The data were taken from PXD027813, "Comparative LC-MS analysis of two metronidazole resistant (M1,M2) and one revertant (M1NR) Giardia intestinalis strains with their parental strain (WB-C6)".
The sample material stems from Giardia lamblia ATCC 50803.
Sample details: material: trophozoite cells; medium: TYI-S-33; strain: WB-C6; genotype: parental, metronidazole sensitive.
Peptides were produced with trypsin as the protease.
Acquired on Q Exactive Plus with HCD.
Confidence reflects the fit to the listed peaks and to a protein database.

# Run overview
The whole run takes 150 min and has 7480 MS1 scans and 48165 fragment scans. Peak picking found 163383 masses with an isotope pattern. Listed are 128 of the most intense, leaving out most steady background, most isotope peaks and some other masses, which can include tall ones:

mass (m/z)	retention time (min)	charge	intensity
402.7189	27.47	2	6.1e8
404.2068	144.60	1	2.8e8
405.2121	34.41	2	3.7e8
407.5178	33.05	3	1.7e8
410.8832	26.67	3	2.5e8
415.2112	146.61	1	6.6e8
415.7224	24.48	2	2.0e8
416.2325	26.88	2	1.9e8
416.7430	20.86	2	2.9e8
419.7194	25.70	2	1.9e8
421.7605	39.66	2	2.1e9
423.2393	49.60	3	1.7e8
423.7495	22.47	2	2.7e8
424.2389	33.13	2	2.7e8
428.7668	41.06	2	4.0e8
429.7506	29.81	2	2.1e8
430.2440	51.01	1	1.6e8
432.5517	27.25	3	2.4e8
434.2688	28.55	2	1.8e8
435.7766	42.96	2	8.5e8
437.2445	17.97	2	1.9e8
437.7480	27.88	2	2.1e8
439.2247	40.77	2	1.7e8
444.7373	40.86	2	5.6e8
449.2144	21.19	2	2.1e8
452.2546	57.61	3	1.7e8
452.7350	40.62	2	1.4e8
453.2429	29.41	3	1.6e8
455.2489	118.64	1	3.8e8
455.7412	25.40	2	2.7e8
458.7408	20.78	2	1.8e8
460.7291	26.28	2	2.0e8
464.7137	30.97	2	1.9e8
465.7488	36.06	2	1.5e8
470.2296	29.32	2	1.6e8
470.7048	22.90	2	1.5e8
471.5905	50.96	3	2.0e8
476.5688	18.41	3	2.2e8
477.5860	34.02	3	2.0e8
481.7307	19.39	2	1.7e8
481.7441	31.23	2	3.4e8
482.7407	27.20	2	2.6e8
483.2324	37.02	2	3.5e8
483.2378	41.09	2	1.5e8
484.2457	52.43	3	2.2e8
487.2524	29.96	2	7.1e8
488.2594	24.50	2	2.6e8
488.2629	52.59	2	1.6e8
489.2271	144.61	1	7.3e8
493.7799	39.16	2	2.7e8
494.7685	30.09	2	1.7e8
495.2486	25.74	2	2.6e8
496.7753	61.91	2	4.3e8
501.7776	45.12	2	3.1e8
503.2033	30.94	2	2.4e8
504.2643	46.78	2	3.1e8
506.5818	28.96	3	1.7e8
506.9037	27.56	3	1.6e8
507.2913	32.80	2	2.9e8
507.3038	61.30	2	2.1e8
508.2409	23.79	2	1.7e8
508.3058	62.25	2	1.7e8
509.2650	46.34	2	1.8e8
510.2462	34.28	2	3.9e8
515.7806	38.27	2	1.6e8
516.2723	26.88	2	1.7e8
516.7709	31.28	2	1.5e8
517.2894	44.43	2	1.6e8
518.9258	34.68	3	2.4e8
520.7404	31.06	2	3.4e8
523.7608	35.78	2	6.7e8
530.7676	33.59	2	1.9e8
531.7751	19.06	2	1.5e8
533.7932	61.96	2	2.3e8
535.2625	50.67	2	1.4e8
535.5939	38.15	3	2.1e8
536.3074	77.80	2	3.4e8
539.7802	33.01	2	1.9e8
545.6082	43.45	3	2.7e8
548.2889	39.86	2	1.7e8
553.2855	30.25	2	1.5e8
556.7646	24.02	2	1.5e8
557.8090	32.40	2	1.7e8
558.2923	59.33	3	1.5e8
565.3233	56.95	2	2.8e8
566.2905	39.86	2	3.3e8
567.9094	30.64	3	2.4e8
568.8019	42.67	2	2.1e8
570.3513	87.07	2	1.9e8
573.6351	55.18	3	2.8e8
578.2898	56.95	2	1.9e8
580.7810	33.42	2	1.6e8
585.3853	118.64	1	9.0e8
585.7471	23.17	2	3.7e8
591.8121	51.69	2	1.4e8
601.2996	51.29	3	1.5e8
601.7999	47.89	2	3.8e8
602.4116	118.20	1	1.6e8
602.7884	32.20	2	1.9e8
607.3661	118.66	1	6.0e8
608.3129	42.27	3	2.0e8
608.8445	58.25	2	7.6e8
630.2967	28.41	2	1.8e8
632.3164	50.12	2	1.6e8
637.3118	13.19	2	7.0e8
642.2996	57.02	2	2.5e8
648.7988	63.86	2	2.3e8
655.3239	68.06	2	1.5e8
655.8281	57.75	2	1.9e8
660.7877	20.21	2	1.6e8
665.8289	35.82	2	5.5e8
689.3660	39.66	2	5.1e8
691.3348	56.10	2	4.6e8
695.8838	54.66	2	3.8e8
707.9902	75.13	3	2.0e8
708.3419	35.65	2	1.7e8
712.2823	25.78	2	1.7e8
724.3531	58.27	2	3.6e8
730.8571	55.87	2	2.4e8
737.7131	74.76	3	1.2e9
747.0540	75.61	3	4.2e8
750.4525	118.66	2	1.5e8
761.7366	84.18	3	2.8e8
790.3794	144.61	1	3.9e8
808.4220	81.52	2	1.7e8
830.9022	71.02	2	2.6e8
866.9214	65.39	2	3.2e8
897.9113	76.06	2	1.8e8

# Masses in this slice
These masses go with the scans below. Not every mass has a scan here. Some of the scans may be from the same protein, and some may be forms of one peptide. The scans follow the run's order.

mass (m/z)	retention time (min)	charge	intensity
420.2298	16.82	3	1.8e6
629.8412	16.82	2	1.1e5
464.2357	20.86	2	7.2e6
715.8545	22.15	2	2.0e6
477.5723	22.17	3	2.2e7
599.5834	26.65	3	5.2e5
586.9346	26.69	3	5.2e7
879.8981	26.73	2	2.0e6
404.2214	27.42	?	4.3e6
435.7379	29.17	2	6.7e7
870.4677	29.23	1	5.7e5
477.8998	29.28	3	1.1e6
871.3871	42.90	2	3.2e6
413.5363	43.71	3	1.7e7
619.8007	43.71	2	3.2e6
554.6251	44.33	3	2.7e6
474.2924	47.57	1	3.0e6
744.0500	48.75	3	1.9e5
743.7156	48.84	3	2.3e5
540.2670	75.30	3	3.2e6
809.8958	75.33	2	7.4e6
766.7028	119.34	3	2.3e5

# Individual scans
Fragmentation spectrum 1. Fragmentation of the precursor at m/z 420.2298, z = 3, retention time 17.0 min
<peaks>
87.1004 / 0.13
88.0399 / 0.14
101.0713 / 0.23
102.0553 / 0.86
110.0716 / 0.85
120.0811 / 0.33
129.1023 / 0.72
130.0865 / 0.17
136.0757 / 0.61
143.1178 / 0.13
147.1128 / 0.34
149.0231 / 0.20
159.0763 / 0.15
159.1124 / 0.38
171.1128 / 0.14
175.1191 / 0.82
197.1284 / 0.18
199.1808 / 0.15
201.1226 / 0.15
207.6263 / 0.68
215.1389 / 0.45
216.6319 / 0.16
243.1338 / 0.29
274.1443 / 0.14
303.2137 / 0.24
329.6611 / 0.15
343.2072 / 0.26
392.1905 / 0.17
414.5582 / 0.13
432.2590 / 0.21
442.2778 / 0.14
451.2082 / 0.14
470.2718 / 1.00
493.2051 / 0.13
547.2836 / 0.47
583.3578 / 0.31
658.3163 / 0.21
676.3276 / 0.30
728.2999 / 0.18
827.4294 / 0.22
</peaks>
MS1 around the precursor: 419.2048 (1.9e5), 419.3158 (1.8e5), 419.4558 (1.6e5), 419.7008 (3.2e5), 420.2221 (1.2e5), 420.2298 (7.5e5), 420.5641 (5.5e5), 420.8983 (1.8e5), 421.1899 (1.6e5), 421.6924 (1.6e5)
Assignment: LRAEIEDEKR, 99%
Assigned peaks:
175.1191: y1
303.2137: y2
432.2590: y3
216.6319: y3 2+
547.2836: y4
274.1443: y4 2+
676.3276: y5
470.2718: b4
583.3578: b5
827.4294: b7
207.6263: y3-H2O 2+
658.3163: y5-H2O
329.6611: y5-H2O 2+
442.2778: a4
414.5582: parent-NH3 3+
215.1389: int(EI-CO)
243.1338: int(EI)
88.0399: imm(D)
102.0553: imm(E)

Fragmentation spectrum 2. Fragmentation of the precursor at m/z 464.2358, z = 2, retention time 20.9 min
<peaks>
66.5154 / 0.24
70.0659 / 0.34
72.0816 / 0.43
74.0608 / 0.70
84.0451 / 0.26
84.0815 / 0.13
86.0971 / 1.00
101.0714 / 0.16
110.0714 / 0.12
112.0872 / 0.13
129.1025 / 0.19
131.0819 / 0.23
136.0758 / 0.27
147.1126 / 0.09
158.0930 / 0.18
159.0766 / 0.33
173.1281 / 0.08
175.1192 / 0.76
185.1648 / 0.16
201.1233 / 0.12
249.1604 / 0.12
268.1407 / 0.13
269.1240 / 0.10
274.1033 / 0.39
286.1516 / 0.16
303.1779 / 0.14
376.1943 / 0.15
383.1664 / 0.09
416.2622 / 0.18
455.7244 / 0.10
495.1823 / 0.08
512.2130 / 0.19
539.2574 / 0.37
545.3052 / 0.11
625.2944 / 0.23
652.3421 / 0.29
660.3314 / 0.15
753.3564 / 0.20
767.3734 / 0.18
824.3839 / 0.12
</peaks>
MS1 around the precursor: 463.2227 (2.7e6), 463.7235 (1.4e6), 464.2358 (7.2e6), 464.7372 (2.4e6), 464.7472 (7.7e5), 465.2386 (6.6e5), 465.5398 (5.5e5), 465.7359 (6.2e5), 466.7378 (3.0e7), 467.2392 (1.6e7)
Assignment: (-17.03)-QRDELQR, 99%
Assigned peaks:
175.1192: y1
303.1779: y2
416.2622: y3
545.3052: y4
660.3314: y5
268.1407: b2
383.1664: b3
512.2130: b4
625.2944: b5
753.3564: b6
158.0930: y1-NH3
286.1516: y2-NH3
495.1823: b4-NH3
84.0451: a1
455.7244: parent-NH3 2+
86.0971: imm(L/I)
101.0714: imm(Q)
112.0872: imm(R-NH3)

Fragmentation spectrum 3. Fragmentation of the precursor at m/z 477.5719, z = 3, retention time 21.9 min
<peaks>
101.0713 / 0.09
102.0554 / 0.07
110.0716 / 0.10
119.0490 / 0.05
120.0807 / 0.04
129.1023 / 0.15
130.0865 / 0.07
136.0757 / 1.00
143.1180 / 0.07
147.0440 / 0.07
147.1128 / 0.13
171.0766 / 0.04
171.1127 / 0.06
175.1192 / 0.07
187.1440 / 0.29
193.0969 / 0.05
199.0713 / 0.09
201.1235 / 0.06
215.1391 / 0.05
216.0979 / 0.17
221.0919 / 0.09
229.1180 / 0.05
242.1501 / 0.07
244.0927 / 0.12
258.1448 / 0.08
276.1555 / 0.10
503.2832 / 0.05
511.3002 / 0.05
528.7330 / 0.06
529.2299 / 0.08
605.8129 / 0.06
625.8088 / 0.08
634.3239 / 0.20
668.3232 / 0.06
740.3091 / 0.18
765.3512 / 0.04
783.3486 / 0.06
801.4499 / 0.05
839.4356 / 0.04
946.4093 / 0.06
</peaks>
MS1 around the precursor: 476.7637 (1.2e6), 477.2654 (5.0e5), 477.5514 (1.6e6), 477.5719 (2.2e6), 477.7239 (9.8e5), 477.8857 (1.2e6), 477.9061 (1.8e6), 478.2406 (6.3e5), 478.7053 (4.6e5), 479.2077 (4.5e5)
Assignment: YGASNHNALVQEK, 99%
Assigned peaks:
147.1128: y1
276.1555: y2
503.2832: y4
801.4499: y7
605.8129: y11 2+
634.3239: y12 2+
221.0919: b2
129.1023: y1-H2O
130.0865: y1-NH3
258.1448: y2-H2O
625.8088: y12-NH3 2+
193.0969: a2
216.0979: int(GAS)
101.0713: imm(Q)
102.0554: imm(E)
110.0716: imm(H)
136.0757: imm(Y)

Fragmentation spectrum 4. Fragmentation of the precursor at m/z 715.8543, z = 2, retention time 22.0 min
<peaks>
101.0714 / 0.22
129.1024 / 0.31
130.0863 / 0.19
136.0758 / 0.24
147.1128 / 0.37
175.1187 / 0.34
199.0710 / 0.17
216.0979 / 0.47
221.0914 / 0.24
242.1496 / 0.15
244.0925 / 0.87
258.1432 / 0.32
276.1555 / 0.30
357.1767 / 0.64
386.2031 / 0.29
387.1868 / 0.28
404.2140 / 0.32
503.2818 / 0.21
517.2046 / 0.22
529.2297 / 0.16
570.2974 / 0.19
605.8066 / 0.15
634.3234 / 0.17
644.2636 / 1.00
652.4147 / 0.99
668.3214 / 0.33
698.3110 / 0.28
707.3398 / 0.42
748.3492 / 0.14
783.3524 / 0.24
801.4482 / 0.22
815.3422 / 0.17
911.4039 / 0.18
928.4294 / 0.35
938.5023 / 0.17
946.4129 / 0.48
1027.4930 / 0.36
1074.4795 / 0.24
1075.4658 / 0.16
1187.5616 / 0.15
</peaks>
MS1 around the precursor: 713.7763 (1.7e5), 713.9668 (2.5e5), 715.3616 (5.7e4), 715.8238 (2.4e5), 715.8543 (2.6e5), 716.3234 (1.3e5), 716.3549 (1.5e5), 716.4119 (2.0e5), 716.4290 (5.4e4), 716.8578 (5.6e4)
The same neutral mass as scan 3, in a different charge state and at about the same time. The peaks in common include that scan's b2, y1, y2, y4, y7, y11 2+ and y12 2+.
Assignment: YGASNHNALVQEK, 99%
Assigned peaks:
147.1128: y1
276.1555: y2
404.2140: y3
503.2818: y4
801.4482: y7
938.5023: y8
570.2974: y10 2+
605.8066: y11 2+
634.3234: y12 2+
221.0914: b2
815.3422: b8
928.4294: b9
1027.4930: b10
129.1024: y1-H2O
130.0863: y1-NH3
258.1432: y2-H2O
386.2031: y3-H2O
387.1868: y3-NH3
911.4039: b9-NH3
707.3398: parent-NH3 2+
216.0979: int(GAS)
357.1767: int(VQE)
101.0714: imm(Q)
136.0758: imm(Y)

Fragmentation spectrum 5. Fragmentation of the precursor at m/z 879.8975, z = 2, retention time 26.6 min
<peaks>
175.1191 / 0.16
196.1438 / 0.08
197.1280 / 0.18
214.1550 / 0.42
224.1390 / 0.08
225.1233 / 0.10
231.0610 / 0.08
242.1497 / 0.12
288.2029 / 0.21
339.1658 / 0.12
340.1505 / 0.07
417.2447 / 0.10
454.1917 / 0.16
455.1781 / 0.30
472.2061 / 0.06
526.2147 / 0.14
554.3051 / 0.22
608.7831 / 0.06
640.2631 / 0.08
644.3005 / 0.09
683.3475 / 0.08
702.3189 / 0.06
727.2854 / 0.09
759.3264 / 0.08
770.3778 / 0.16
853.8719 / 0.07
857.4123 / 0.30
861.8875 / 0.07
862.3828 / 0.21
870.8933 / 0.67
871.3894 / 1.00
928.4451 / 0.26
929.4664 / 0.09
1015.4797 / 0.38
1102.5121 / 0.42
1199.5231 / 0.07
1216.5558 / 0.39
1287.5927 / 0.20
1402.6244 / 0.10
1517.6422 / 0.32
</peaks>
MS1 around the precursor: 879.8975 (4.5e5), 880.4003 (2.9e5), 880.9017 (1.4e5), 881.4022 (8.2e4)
Assignment: QIDDANSSASSEHELR, 99%
Assigned peaks:
175.1191: y1
288.2029: y2
417.2447: y3
554.3051: y4
683.3475: y5
770.3778: y6
857.4123: y7
928.4451: y8
1015.4797: y9
1102.5121: y10
1216.5558: y11
608.7831: y11 2+
1287.5927: y12
644.3005: y12 2+
1402.6244: y13
1517.6422: y14
759.3264: y14 2+
242.1497: b2
472.2061: b4
1199.5231: y11-NH3
224.1390: b2-H2O
225.1233: b2-NH3
339.1658: b3-H2O
340.1505: b3-NH3
454.1917: b4-H2O
455.1781: b4-NH3
526.2147: b5-NH3
640.2631: b6-NH3
727.2854: b7-NH3
214.1550: a2
870.8933: parent-H2O 2+
871.3894: parent-NH3 2+
231.0610: int(DD)

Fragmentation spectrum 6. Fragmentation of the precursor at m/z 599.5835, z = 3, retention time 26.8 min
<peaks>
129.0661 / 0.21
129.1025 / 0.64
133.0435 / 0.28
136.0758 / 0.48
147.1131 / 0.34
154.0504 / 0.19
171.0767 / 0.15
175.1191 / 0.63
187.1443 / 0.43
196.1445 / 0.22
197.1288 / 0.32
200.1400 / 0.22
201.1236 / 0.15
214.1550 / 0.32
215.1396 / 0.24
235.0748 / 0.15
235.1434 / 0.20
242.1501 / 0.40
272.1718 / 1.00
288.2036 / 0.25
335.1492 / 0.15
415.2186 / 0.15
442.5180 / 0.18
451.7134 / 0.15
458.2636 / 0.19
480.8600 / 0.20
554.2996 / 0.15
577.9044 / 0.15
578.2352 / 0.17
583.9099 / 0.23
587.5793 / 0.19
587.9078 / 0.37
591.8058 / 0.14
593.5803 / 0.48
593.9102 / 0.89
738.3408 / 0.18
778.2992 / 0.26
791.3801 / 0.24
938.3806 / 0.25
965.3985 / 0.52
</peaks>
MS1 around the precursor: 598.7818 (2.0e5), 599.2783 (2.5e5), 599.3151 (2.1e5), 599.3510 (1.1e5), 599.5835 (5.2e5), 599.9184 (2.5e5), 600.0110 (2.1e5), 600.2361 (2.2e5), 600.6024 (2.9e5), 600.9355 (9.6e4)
Assignment: QIDDANSSASSEHELR and a calcium ion in place of two protons (+37.947 Da), position not fixed by the fragments, 40%
Assigned peaks:
175.1191: y1
288.2036: y2
554.2996: y4
480.8600: y13 3+
778.2992: y14 2+
242.1501: b2
214.1550: a2
593.5803: parent-H2O 3+
593.9102: parent-NH3 3+

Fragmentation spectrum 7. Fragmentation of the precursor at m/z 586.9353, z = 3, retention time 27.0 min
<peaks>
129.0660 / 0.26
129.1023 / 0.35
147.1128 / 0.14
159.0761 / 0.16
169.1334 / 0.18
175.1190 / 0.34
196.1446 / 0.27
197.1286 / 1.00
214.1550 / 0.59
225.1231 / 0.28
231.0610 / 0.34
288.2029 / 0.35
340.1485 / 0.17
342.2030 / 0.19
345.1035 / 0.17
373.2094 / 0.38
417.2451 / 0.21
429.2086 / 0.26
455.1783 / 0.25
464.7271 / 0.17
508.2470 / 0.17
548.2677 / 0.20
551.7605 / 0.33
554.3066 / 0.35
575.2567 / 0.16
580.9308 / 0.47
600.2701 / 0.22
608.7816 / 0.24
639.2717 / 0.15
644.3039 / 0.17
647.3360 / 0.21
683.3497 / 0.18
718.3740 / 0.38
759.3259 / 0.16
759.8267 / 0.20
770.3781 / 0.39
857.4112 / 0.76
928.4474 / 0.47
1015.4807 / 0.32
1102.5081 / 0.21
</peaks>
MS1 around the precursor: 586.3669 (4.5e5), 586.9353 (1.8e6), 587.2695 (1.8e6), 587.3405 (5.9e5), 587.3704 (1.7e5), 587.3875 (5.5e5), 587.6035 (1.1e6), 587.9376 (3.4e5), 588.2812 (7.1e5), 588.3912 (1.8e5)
Same neutral mass as scan 5, in a different charge state and at about the same time. Shared peaks include scan 5's y6, y7, y8, y9, y10, y11 2+, y12 2+ and y14 2+.
Assignment: QIDDANSSASSEHELR, 99%
Assigned peaks:
175.1190: y1
288.2029: y2
417.2451: y3
554.3066: y4
683.3497: y5
770.3781: y6
857.4112: y7
429.2086: y7 2+
928.4474: y8
464.7271: y8 2+
1015.4807: y9
508.2470: y9 2+
1102.5081: y10
551.7605: y10 2+
608.7816: y11 2+
644.3039: y12 2+
759.3259: y14 2+
600.2701: y11-NH3 2+
225.1231: b2-NH3
340.1485: b3-NH3
455.1783: b4-NH3
639.2717: b6-H2O
214.1550: a2
580.9308: parent-H2O 3+
159.0761: int(SA)
231.0610: int(DD)
759.8267: y14 2+ isotope

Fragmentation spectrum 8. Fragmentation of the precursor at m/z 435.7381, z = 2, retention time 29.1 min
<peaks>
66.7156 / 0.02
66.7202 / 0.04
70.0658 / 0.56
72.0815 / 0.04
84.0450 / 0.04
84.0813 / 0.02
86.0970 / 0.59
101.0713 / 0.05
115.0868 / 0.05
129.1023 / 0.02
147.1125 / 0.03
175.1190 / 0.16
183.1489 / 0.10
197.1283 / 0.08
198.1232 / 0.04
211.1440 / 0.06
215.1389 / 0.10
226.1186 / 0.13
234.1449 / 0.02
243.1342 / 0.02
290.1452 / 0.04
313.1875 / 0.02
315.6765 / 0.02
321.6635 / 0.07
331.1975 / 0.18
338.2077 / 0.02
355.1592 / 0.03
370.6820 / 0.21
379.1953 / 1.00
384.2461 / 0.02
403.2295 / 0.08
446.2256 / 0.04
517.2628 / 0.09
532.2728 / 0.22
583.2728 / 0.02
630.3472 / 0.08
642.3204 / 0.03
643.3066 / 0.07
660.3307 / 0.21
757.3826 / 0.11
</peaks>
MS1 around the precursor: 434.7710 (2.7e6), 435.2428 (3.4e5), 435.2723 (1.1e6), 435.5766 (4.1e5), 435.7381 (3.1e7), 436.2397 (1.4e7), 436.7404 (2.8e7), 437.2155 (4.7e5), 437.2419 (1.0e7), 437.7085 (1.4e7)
Assignment: LPQEIDR, 99%
Assigned peaks:
175.1190: y1
290.1452: y2
403.2295: y3
532.2728: y4
660.3307: y5
757.3826: y6
379.1953: y6 2+
211.1440: b2
642.3204: y5-H2O
643.3066: y5-NH3
321.6635: y5-H2O 2+
370.6820: y6-NH3 2+
183.1489: a2
198.1232: int(PQ-CO)
215.1389: int(EI-CO)
226.1186: int(PQ)
243.1342: int(EI)
355.1592: int(PQE)
583.2728: int(PQEID)
70.0658: imm(P)
84.0450: imm(E-H2O)
86.0970: imm(L/I)
101.0713: imm(Q)

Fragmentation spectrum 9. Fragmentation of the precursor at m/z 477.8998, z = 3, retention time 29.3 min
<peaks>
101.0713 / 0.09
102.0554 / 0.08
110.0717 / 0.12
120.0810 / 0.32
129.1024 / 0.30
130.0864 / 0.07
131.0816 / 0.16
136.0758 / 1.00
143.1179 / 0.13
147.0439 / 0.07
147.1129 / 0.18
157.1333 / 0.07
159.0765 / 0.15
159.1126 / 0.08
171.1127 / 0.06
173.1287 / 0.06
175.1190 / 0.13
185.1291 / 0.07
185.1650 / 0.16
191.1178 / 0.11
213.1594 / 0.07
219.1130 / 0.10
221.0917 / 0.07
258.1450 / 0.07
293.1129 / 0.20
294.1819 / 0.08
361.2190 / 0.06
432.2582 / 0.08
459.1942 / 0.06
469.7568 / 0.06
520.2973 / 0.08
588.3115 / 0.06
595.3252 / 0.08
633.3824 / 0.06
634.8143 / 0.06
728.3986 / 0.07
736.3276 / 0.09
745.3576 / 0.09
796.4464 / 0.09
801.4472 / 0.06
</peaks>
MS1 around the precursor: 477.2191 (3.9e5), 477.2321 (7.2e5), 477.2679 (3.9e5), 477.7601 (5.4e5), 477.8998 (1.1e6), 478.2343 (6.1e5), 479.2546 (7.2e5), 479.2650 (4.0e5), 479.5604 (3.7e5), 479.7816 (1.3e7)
Relative to scan 4, the neutral mass is about 0.98 Da heavier. Shared peaks include scan 4's b2, y1 and y7. Shifted by that mass, divided by the ion's charge: that scan's y12 2+ to 634.8143.
Assignment: YGASN(+0.98)HNALVQEK, 75%
Assigned peaks:
147.1129: y1
801.4472: y7
469.7568: y8 2+
634.8143: y12 2+
221.0917: b2
129.1024: y1-H2O
130.0864: y1-NH3
258.1450: y2-H2O
101.0713: imm(Q)
102.0554: imm(E)
110.0717: imm(H)
136.0758: imm(Y)

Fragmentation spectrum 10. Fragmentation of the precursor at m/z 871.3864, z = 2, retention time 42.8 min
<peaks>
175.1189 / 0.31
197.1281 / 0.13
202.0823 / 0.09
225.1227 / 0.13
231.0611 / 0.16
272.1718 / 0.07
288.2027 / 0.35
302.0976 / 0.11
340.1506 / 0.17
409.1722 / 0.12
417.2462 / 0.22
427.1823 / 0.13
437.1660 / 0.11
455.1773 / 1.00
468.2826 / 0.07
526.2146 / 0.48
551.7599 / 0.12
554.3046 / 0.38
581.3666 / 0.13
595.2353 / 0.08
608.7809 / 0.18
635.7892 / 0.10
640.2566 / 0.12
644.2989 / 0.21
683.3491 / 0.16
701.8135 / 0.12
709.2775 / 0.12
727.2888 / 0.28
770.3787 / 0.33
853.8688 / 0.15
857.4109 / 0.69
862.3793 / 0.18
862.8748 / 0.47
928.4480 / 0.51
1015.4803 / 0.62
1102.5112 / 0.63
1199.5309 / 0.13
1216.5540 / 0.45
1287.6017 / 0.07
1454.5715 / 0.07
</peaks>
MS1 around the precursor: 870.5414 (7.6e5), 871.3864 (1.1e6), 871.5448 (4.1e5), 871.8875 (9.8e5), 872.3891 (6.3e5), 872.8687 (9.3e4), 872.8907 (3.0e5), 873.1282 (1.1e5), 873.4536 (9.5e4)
Against scan 5, the neutral mass is about 17.02 Da lighter. The peaks in common include that scan's y7, y8, y9, y10, y11, y11 2+, y12 and y12 2+. Moved by the same mass: that scan's b2 to 225.1227, b4 to 455.1773.
Assignment: (-17.03)-QIDDANSSASSEHELR, 99%
Assigned peaks:
175.1189: y1
288.2027: y2
417.2462: y3
554.3046: y4
683.3491: y5
770.3787: y6
857.4109: y7
928.4480: y8
1015.4803: y9
1102.5112: y10
551.7599: y10 2+
1216.5540: y11
608.7809: y11 2+
1287.6017: y12
644.2989: y12 2+
701.8135: y13 2+
225.1227: b2
340.1506: b3
455.1773: b4
526.2146: b5
640.2566: b6
727.2888: b7
1454.5715: b14
1199.5309: y11-NH3
635.7892: y12-NH3 2+
437.1660: b4-H2O
709.2775: b7-H2O
197.1281: a2
427.1823: a4
862.3793: parent-H2O 2+
862.8748: parent-NH3 2+
202.0823: int(NS)
231.0611: int(DD)
302.0976: int(DDA)

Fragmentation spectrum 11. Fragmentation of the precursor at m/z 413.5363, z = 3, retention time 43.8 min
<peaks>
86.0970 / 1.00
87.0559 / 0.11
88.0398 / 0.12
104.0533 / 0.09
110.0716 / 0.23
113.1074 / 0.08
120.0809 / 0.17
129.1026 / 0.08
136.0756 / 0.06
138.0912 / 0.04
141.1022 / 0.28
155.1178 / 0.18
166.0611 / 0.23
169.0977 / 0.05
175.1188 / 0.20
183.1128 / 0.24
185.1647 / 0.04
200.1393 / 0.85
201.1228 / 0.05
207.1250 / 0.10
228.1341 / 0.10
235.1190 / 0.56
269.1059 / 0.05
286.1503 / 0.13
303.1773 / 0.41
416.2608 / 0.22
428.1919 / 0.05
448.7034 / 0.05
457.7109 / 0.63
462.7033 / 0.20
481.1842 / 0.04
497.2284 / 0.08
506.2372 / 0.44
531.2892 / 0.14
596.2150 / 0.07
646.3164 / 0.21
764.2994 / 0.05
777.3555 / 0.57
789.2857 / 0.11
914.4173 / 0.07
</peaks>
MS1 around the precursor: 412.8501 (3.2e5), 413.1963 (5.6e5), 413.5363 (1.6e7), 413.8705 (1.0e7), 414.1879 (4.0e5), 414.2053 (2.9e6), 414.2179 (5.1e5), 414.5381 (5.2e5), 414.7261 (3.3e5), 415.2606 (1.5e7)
Assignment: NLPHMDDLQR, 99%
Assigned peaks:
175.1188: y1
303.1773: y2
416.2608: y3
531.2892: y4
646.3164: y5
777.3555: y6
914.4173: y7
457.7109: y7 2+
506.2372: y8 2+
228.1341: b2
286.1503: y2-NH3
448.7034: y7-H2O 2+
497.2284: y8-H2O 2+
87.0559: a1
200.1393: a2
207.1250: int(PH-CO)
235.1190: int(PH)
269.1059: int(HM)
481.1842: int(PHMD)
596.2150: int(PHMDD)
86.0970: imm(L/I)
88.0398: imm(D)
104.0533: imm(M)
110.0716: imm(H)

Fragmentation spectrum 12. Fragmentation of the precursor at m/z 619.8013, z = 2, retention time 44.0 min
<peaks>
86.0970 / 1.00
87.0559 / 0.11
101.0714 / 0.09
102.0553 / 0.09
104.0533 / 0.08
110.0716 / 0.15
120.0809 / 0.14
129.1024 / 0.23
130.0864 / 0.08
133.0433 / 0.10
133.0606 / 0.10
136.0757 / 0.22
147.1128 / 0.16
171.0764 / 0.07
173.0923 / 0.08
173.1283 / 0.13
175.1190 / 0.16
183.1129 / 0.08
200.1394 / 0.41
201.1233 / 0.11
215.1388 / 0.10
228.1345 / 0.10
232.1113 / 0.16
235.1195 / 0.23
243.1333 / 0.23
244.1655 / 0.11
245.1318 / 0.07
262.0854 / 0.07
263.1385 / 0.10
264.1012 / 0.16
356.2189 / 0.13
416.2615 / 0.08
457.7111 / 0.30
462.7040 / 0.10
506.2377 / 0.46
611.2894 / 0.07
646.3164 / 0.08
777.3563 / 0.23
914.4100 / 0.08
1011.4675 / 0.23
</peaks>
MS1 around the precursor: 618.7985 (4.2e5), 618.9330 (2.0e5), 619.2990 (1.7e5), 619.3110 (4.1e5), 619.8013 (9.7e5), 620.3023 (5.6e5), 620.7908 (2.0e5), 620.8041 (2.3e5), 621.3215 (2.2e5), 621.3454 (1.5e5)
Same neutral mass as scan 11, in a different charge state and at about the same time. Recurring here: scan 11's b2, y1, y3, y5, y6, y7, y7 2+ and y8 2+.
Assignment: NLPHMDDLQR, 99%
Assigned peaks:
175.1190: y1
416.2615: y3
646.3164: y5
777.3563: y6
914.4100: y7
457.7111: y7 2+
1011.4675: y8
506.2377: y8 2+
228.1345: b2
87.0559: a1
200.1394: a2
611.2894: parent-NH3 2+
235.1195: int(PH)
86.0970: imm(L/I)
101.0714: imm(Q)
104.0533: imm(M)
110.0716: imm(H)

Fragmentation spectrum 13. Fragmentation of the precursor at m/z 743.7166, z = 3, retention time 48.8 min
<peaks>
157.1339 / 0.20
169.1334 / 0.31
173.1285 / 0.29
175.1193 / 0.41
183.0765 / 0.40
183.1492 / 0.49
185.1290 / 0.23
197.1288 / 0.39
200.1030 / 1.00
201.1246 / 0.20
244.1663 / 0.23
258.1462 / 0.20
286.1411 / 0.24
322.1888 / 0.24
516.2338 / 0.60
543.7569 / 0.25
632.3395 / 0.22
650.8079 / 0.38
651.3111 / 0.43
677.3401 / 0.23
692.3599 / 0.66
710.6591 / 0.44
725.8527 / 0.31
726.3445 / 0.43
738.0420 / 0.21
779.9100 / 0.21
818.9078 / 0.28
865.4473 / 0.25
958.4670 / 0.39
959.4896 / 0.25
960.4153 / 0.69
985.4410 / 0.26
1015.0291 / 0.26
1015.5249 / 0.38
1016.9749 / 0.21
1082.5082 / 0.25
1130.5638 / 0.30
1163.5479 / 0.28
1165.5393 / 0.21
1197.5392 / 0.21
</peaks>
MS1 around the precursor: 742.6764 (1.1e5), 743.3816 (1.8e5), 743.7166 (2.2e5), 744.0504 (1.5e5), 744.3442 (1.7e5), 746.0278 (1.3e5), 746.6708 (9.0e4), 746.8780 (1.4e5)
Assignment: AQIDELKYGASNHNALVQEK with an M+1 precursor, 60%
Assigned peaks:
779.9100: y14 2+
958.4670: y17 2+
1015.0291: y18 2+
200.1030: b2
258.1462: y2-H2O
183.0765: b2-NH3
1015.5249: y18 2+ isotope

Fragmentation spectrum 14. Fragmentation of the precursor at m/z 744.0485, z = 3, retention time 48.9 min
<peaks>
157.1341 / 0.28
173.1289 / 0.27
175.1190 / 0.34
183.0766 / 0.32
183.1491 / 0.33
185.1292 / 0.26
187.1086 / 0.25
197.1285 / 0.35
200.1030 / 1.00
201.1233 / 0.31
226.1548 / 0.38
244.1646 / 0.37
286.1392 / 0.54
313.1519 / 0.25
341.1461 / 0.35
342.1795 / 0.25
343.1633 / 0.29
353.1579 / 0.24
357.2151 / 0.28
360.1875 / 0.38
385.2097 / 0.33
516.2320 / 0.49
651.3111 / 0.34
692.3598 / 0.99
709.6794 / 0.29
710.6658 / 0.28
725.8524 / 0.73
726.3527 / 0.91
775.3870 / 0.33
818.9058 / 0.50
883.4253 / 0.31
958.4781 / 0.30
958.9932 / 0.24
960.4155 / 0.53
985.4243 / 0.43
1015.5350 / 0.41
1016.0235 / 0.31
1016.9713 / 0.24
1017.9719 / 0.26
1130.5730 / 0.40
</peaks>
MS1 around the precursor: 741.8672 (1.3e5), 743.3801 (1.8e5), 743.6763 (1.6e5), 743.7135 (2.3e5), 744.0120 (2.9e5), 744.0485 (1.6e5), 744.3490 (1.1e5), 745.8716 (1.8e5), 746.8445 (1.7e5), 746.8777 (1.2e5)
Assignment: AQIDELKYGASNHNALVQEK with an M+2 precursor, 55%
Assigned peaks:
958.4781: y17 2+
200.1030: b2
183.0766: b2-NH3

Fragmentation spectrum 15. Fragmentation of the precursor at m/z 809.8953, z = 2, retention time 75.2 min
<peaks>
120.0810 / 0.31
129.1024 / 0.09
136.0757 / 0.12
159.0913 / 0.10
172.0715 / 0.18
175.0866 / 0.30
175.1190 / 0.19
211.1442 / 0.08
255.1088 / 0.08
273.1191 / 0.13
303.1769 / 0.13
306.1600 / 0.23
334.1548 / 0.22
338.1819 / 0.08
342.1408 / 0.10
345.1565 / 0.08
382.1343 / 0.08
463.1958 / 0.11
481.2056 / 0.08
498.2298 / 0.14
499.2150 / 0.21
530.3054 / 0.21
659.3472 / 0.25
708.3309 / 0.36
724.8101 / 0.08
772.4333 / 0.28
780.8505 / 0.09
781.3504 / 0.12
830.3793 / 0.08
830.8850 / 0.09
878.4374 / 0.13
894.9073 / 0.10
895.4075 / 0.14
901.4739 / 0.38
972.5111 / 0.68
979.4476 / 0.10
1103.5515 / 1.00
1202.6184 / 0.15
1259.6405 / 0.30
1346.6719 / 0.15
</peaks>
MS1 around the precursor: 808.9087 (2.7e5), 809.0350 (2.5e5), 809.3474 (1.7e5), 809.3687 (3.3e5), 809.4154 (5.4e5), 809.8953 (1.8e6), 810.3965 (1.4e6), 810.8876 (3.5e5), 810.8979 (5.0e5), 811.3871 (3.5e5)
Assignment: GNTSGVMAEIENIQR, 99%
Assigned peaks:
175.1190: y1
303.1769: y2
530.3054: y4
659.3472: y5
772.4333: y6
901.4739: y7
972.5111: y8
1103.5515: y9
1202.6184: y10
1259.6405: y11
1346.6719: y12
172.0715: b2
273.1191: b3
255.1088: b3-H2O
342.1408: b4-H2O
498.2298: b6-H2O
499.2150: b6-NH3

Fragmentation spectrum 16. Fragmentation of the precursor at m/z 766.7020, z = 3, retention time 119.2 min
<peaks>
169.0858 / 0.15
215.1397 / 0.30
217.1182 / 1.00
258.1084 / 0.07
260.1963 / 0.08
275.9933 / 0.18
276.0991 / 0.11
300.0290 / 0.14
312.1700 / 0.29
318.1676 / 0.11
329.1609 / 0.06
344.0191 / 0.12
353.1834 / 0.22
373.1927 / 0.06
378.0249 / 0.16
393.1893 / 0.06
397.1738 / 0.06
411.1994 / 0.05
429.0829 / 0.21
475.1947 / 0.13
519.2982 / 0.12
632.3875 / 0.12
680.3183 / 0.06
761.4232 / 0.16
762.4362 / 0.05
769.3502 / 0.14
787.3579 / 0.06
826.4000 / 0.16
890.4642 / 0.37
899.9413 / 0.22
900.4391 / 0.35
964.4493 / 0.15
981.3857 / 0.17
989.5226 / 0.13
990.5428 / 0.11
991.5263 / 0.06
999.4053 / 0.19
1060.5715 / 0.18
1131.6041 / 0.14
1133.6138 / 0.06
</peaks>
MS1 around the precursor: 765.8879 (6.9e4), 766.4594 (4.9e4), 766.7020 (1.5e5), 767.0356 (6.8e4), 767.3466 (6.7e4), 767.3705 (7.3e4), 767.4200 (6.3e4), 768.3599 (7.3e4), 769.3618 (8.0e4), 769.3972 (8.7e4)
Assignment: ELQEFSENPAAAVEEIMQLK plus a sodium ion in place of a proton (+21.982 Da), site not determined, 90%
Assigned peaks:
260.1963: y2
519.2982: y4
632.3875: y5
761.4232: y6
890.4642: y7
989.5226: y8
1060.5715: y9
1131.6041: y10
826.4000: y15 2+
899.9413: y16 2+
964.4493: y17 2+
999.4053: b8
353.1834: b3-H2O
981.3857: b8-H2O
215.1397: a2
258.1084: int(QE)
373.1927: int(IMQ)
900.4391: y16 2+ isotope

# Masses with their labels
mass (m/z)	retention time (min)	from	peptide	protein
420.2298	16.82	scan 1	LRAEIEDEKR	GL50803_0016343
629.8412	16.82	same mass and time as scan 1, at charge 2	LRAEIEDEKR	GL50803_0016343
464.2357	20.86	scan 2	(-17.03)-QRDELQR	GL50803_0016343
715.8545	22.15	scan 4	YGASNHNALVQEK	GL50803_0016343
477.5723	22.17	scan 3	YGASNHNALVQEK	GL50803_0016343
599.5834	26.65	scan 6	QIDDANSSASSEHELR, carrying a calcium ion in place of two protons (+37.947 Da) at an undetermined site (only a guess)	GL50803_0016343, if the peptide is right
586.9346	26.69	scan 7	QIDDANSSASSEHELR	GL50803_0016343
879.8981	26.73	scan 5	QIDDANSSASSEHELR	GL50803_0016343
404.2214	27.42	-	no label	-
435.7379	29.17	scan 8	LPQEIDR	GL50803_0016343
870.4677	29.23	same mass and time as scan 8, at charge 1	LPQEIDR	GL50803_0016343
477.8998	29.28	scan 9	YGASN(+0.98)HNALVQEK (uncertain)	GL50803_0016343, if the peptide is right
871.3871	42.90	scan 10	(-17.03)-QIDDANSSASSEHELR	GL50803_0016343
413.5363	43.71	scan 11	NLPHMDDLQR	GL50803_0016343
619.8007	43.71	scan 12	NLPHMDDLQR	GL50803_0016343
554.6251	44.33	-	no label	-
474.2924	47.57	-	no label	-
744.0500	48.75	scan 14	AQIDELKYGASNHNALVQEK with an M+2 precursor (uncertain)	GL50803_0016343, if the peptide is right
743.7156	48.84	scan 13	AQIDELKYGASNHNALVQEK with an M+1 precursor (uncertain)	GL50803_0016343, if the peptide is right
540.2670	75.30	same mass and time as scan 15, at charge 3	GNTSGVMAEIENIQR	GL50803_0016343
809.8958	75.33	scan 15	GNTSGVMAEIENIQR	GL50803_0016343
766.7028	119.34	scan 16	ELQEFSENPAAAVEEIMQLK plus a sodium ion in place of a proton (+21.982 Da), site not determined	GL50803_0016343

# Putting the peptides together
- Scans 1, 2, 3, 4, 5, 7, 8, 10, 11, 12, 15 and 16: 8 peptides of Median body protein (GL50803_0016343, A8BER9). These scans cover residues 137-156, 164-176, 197-230 and 239-269 of its 857 residues. Scans 6, 9, 13 and 14 may belong here too.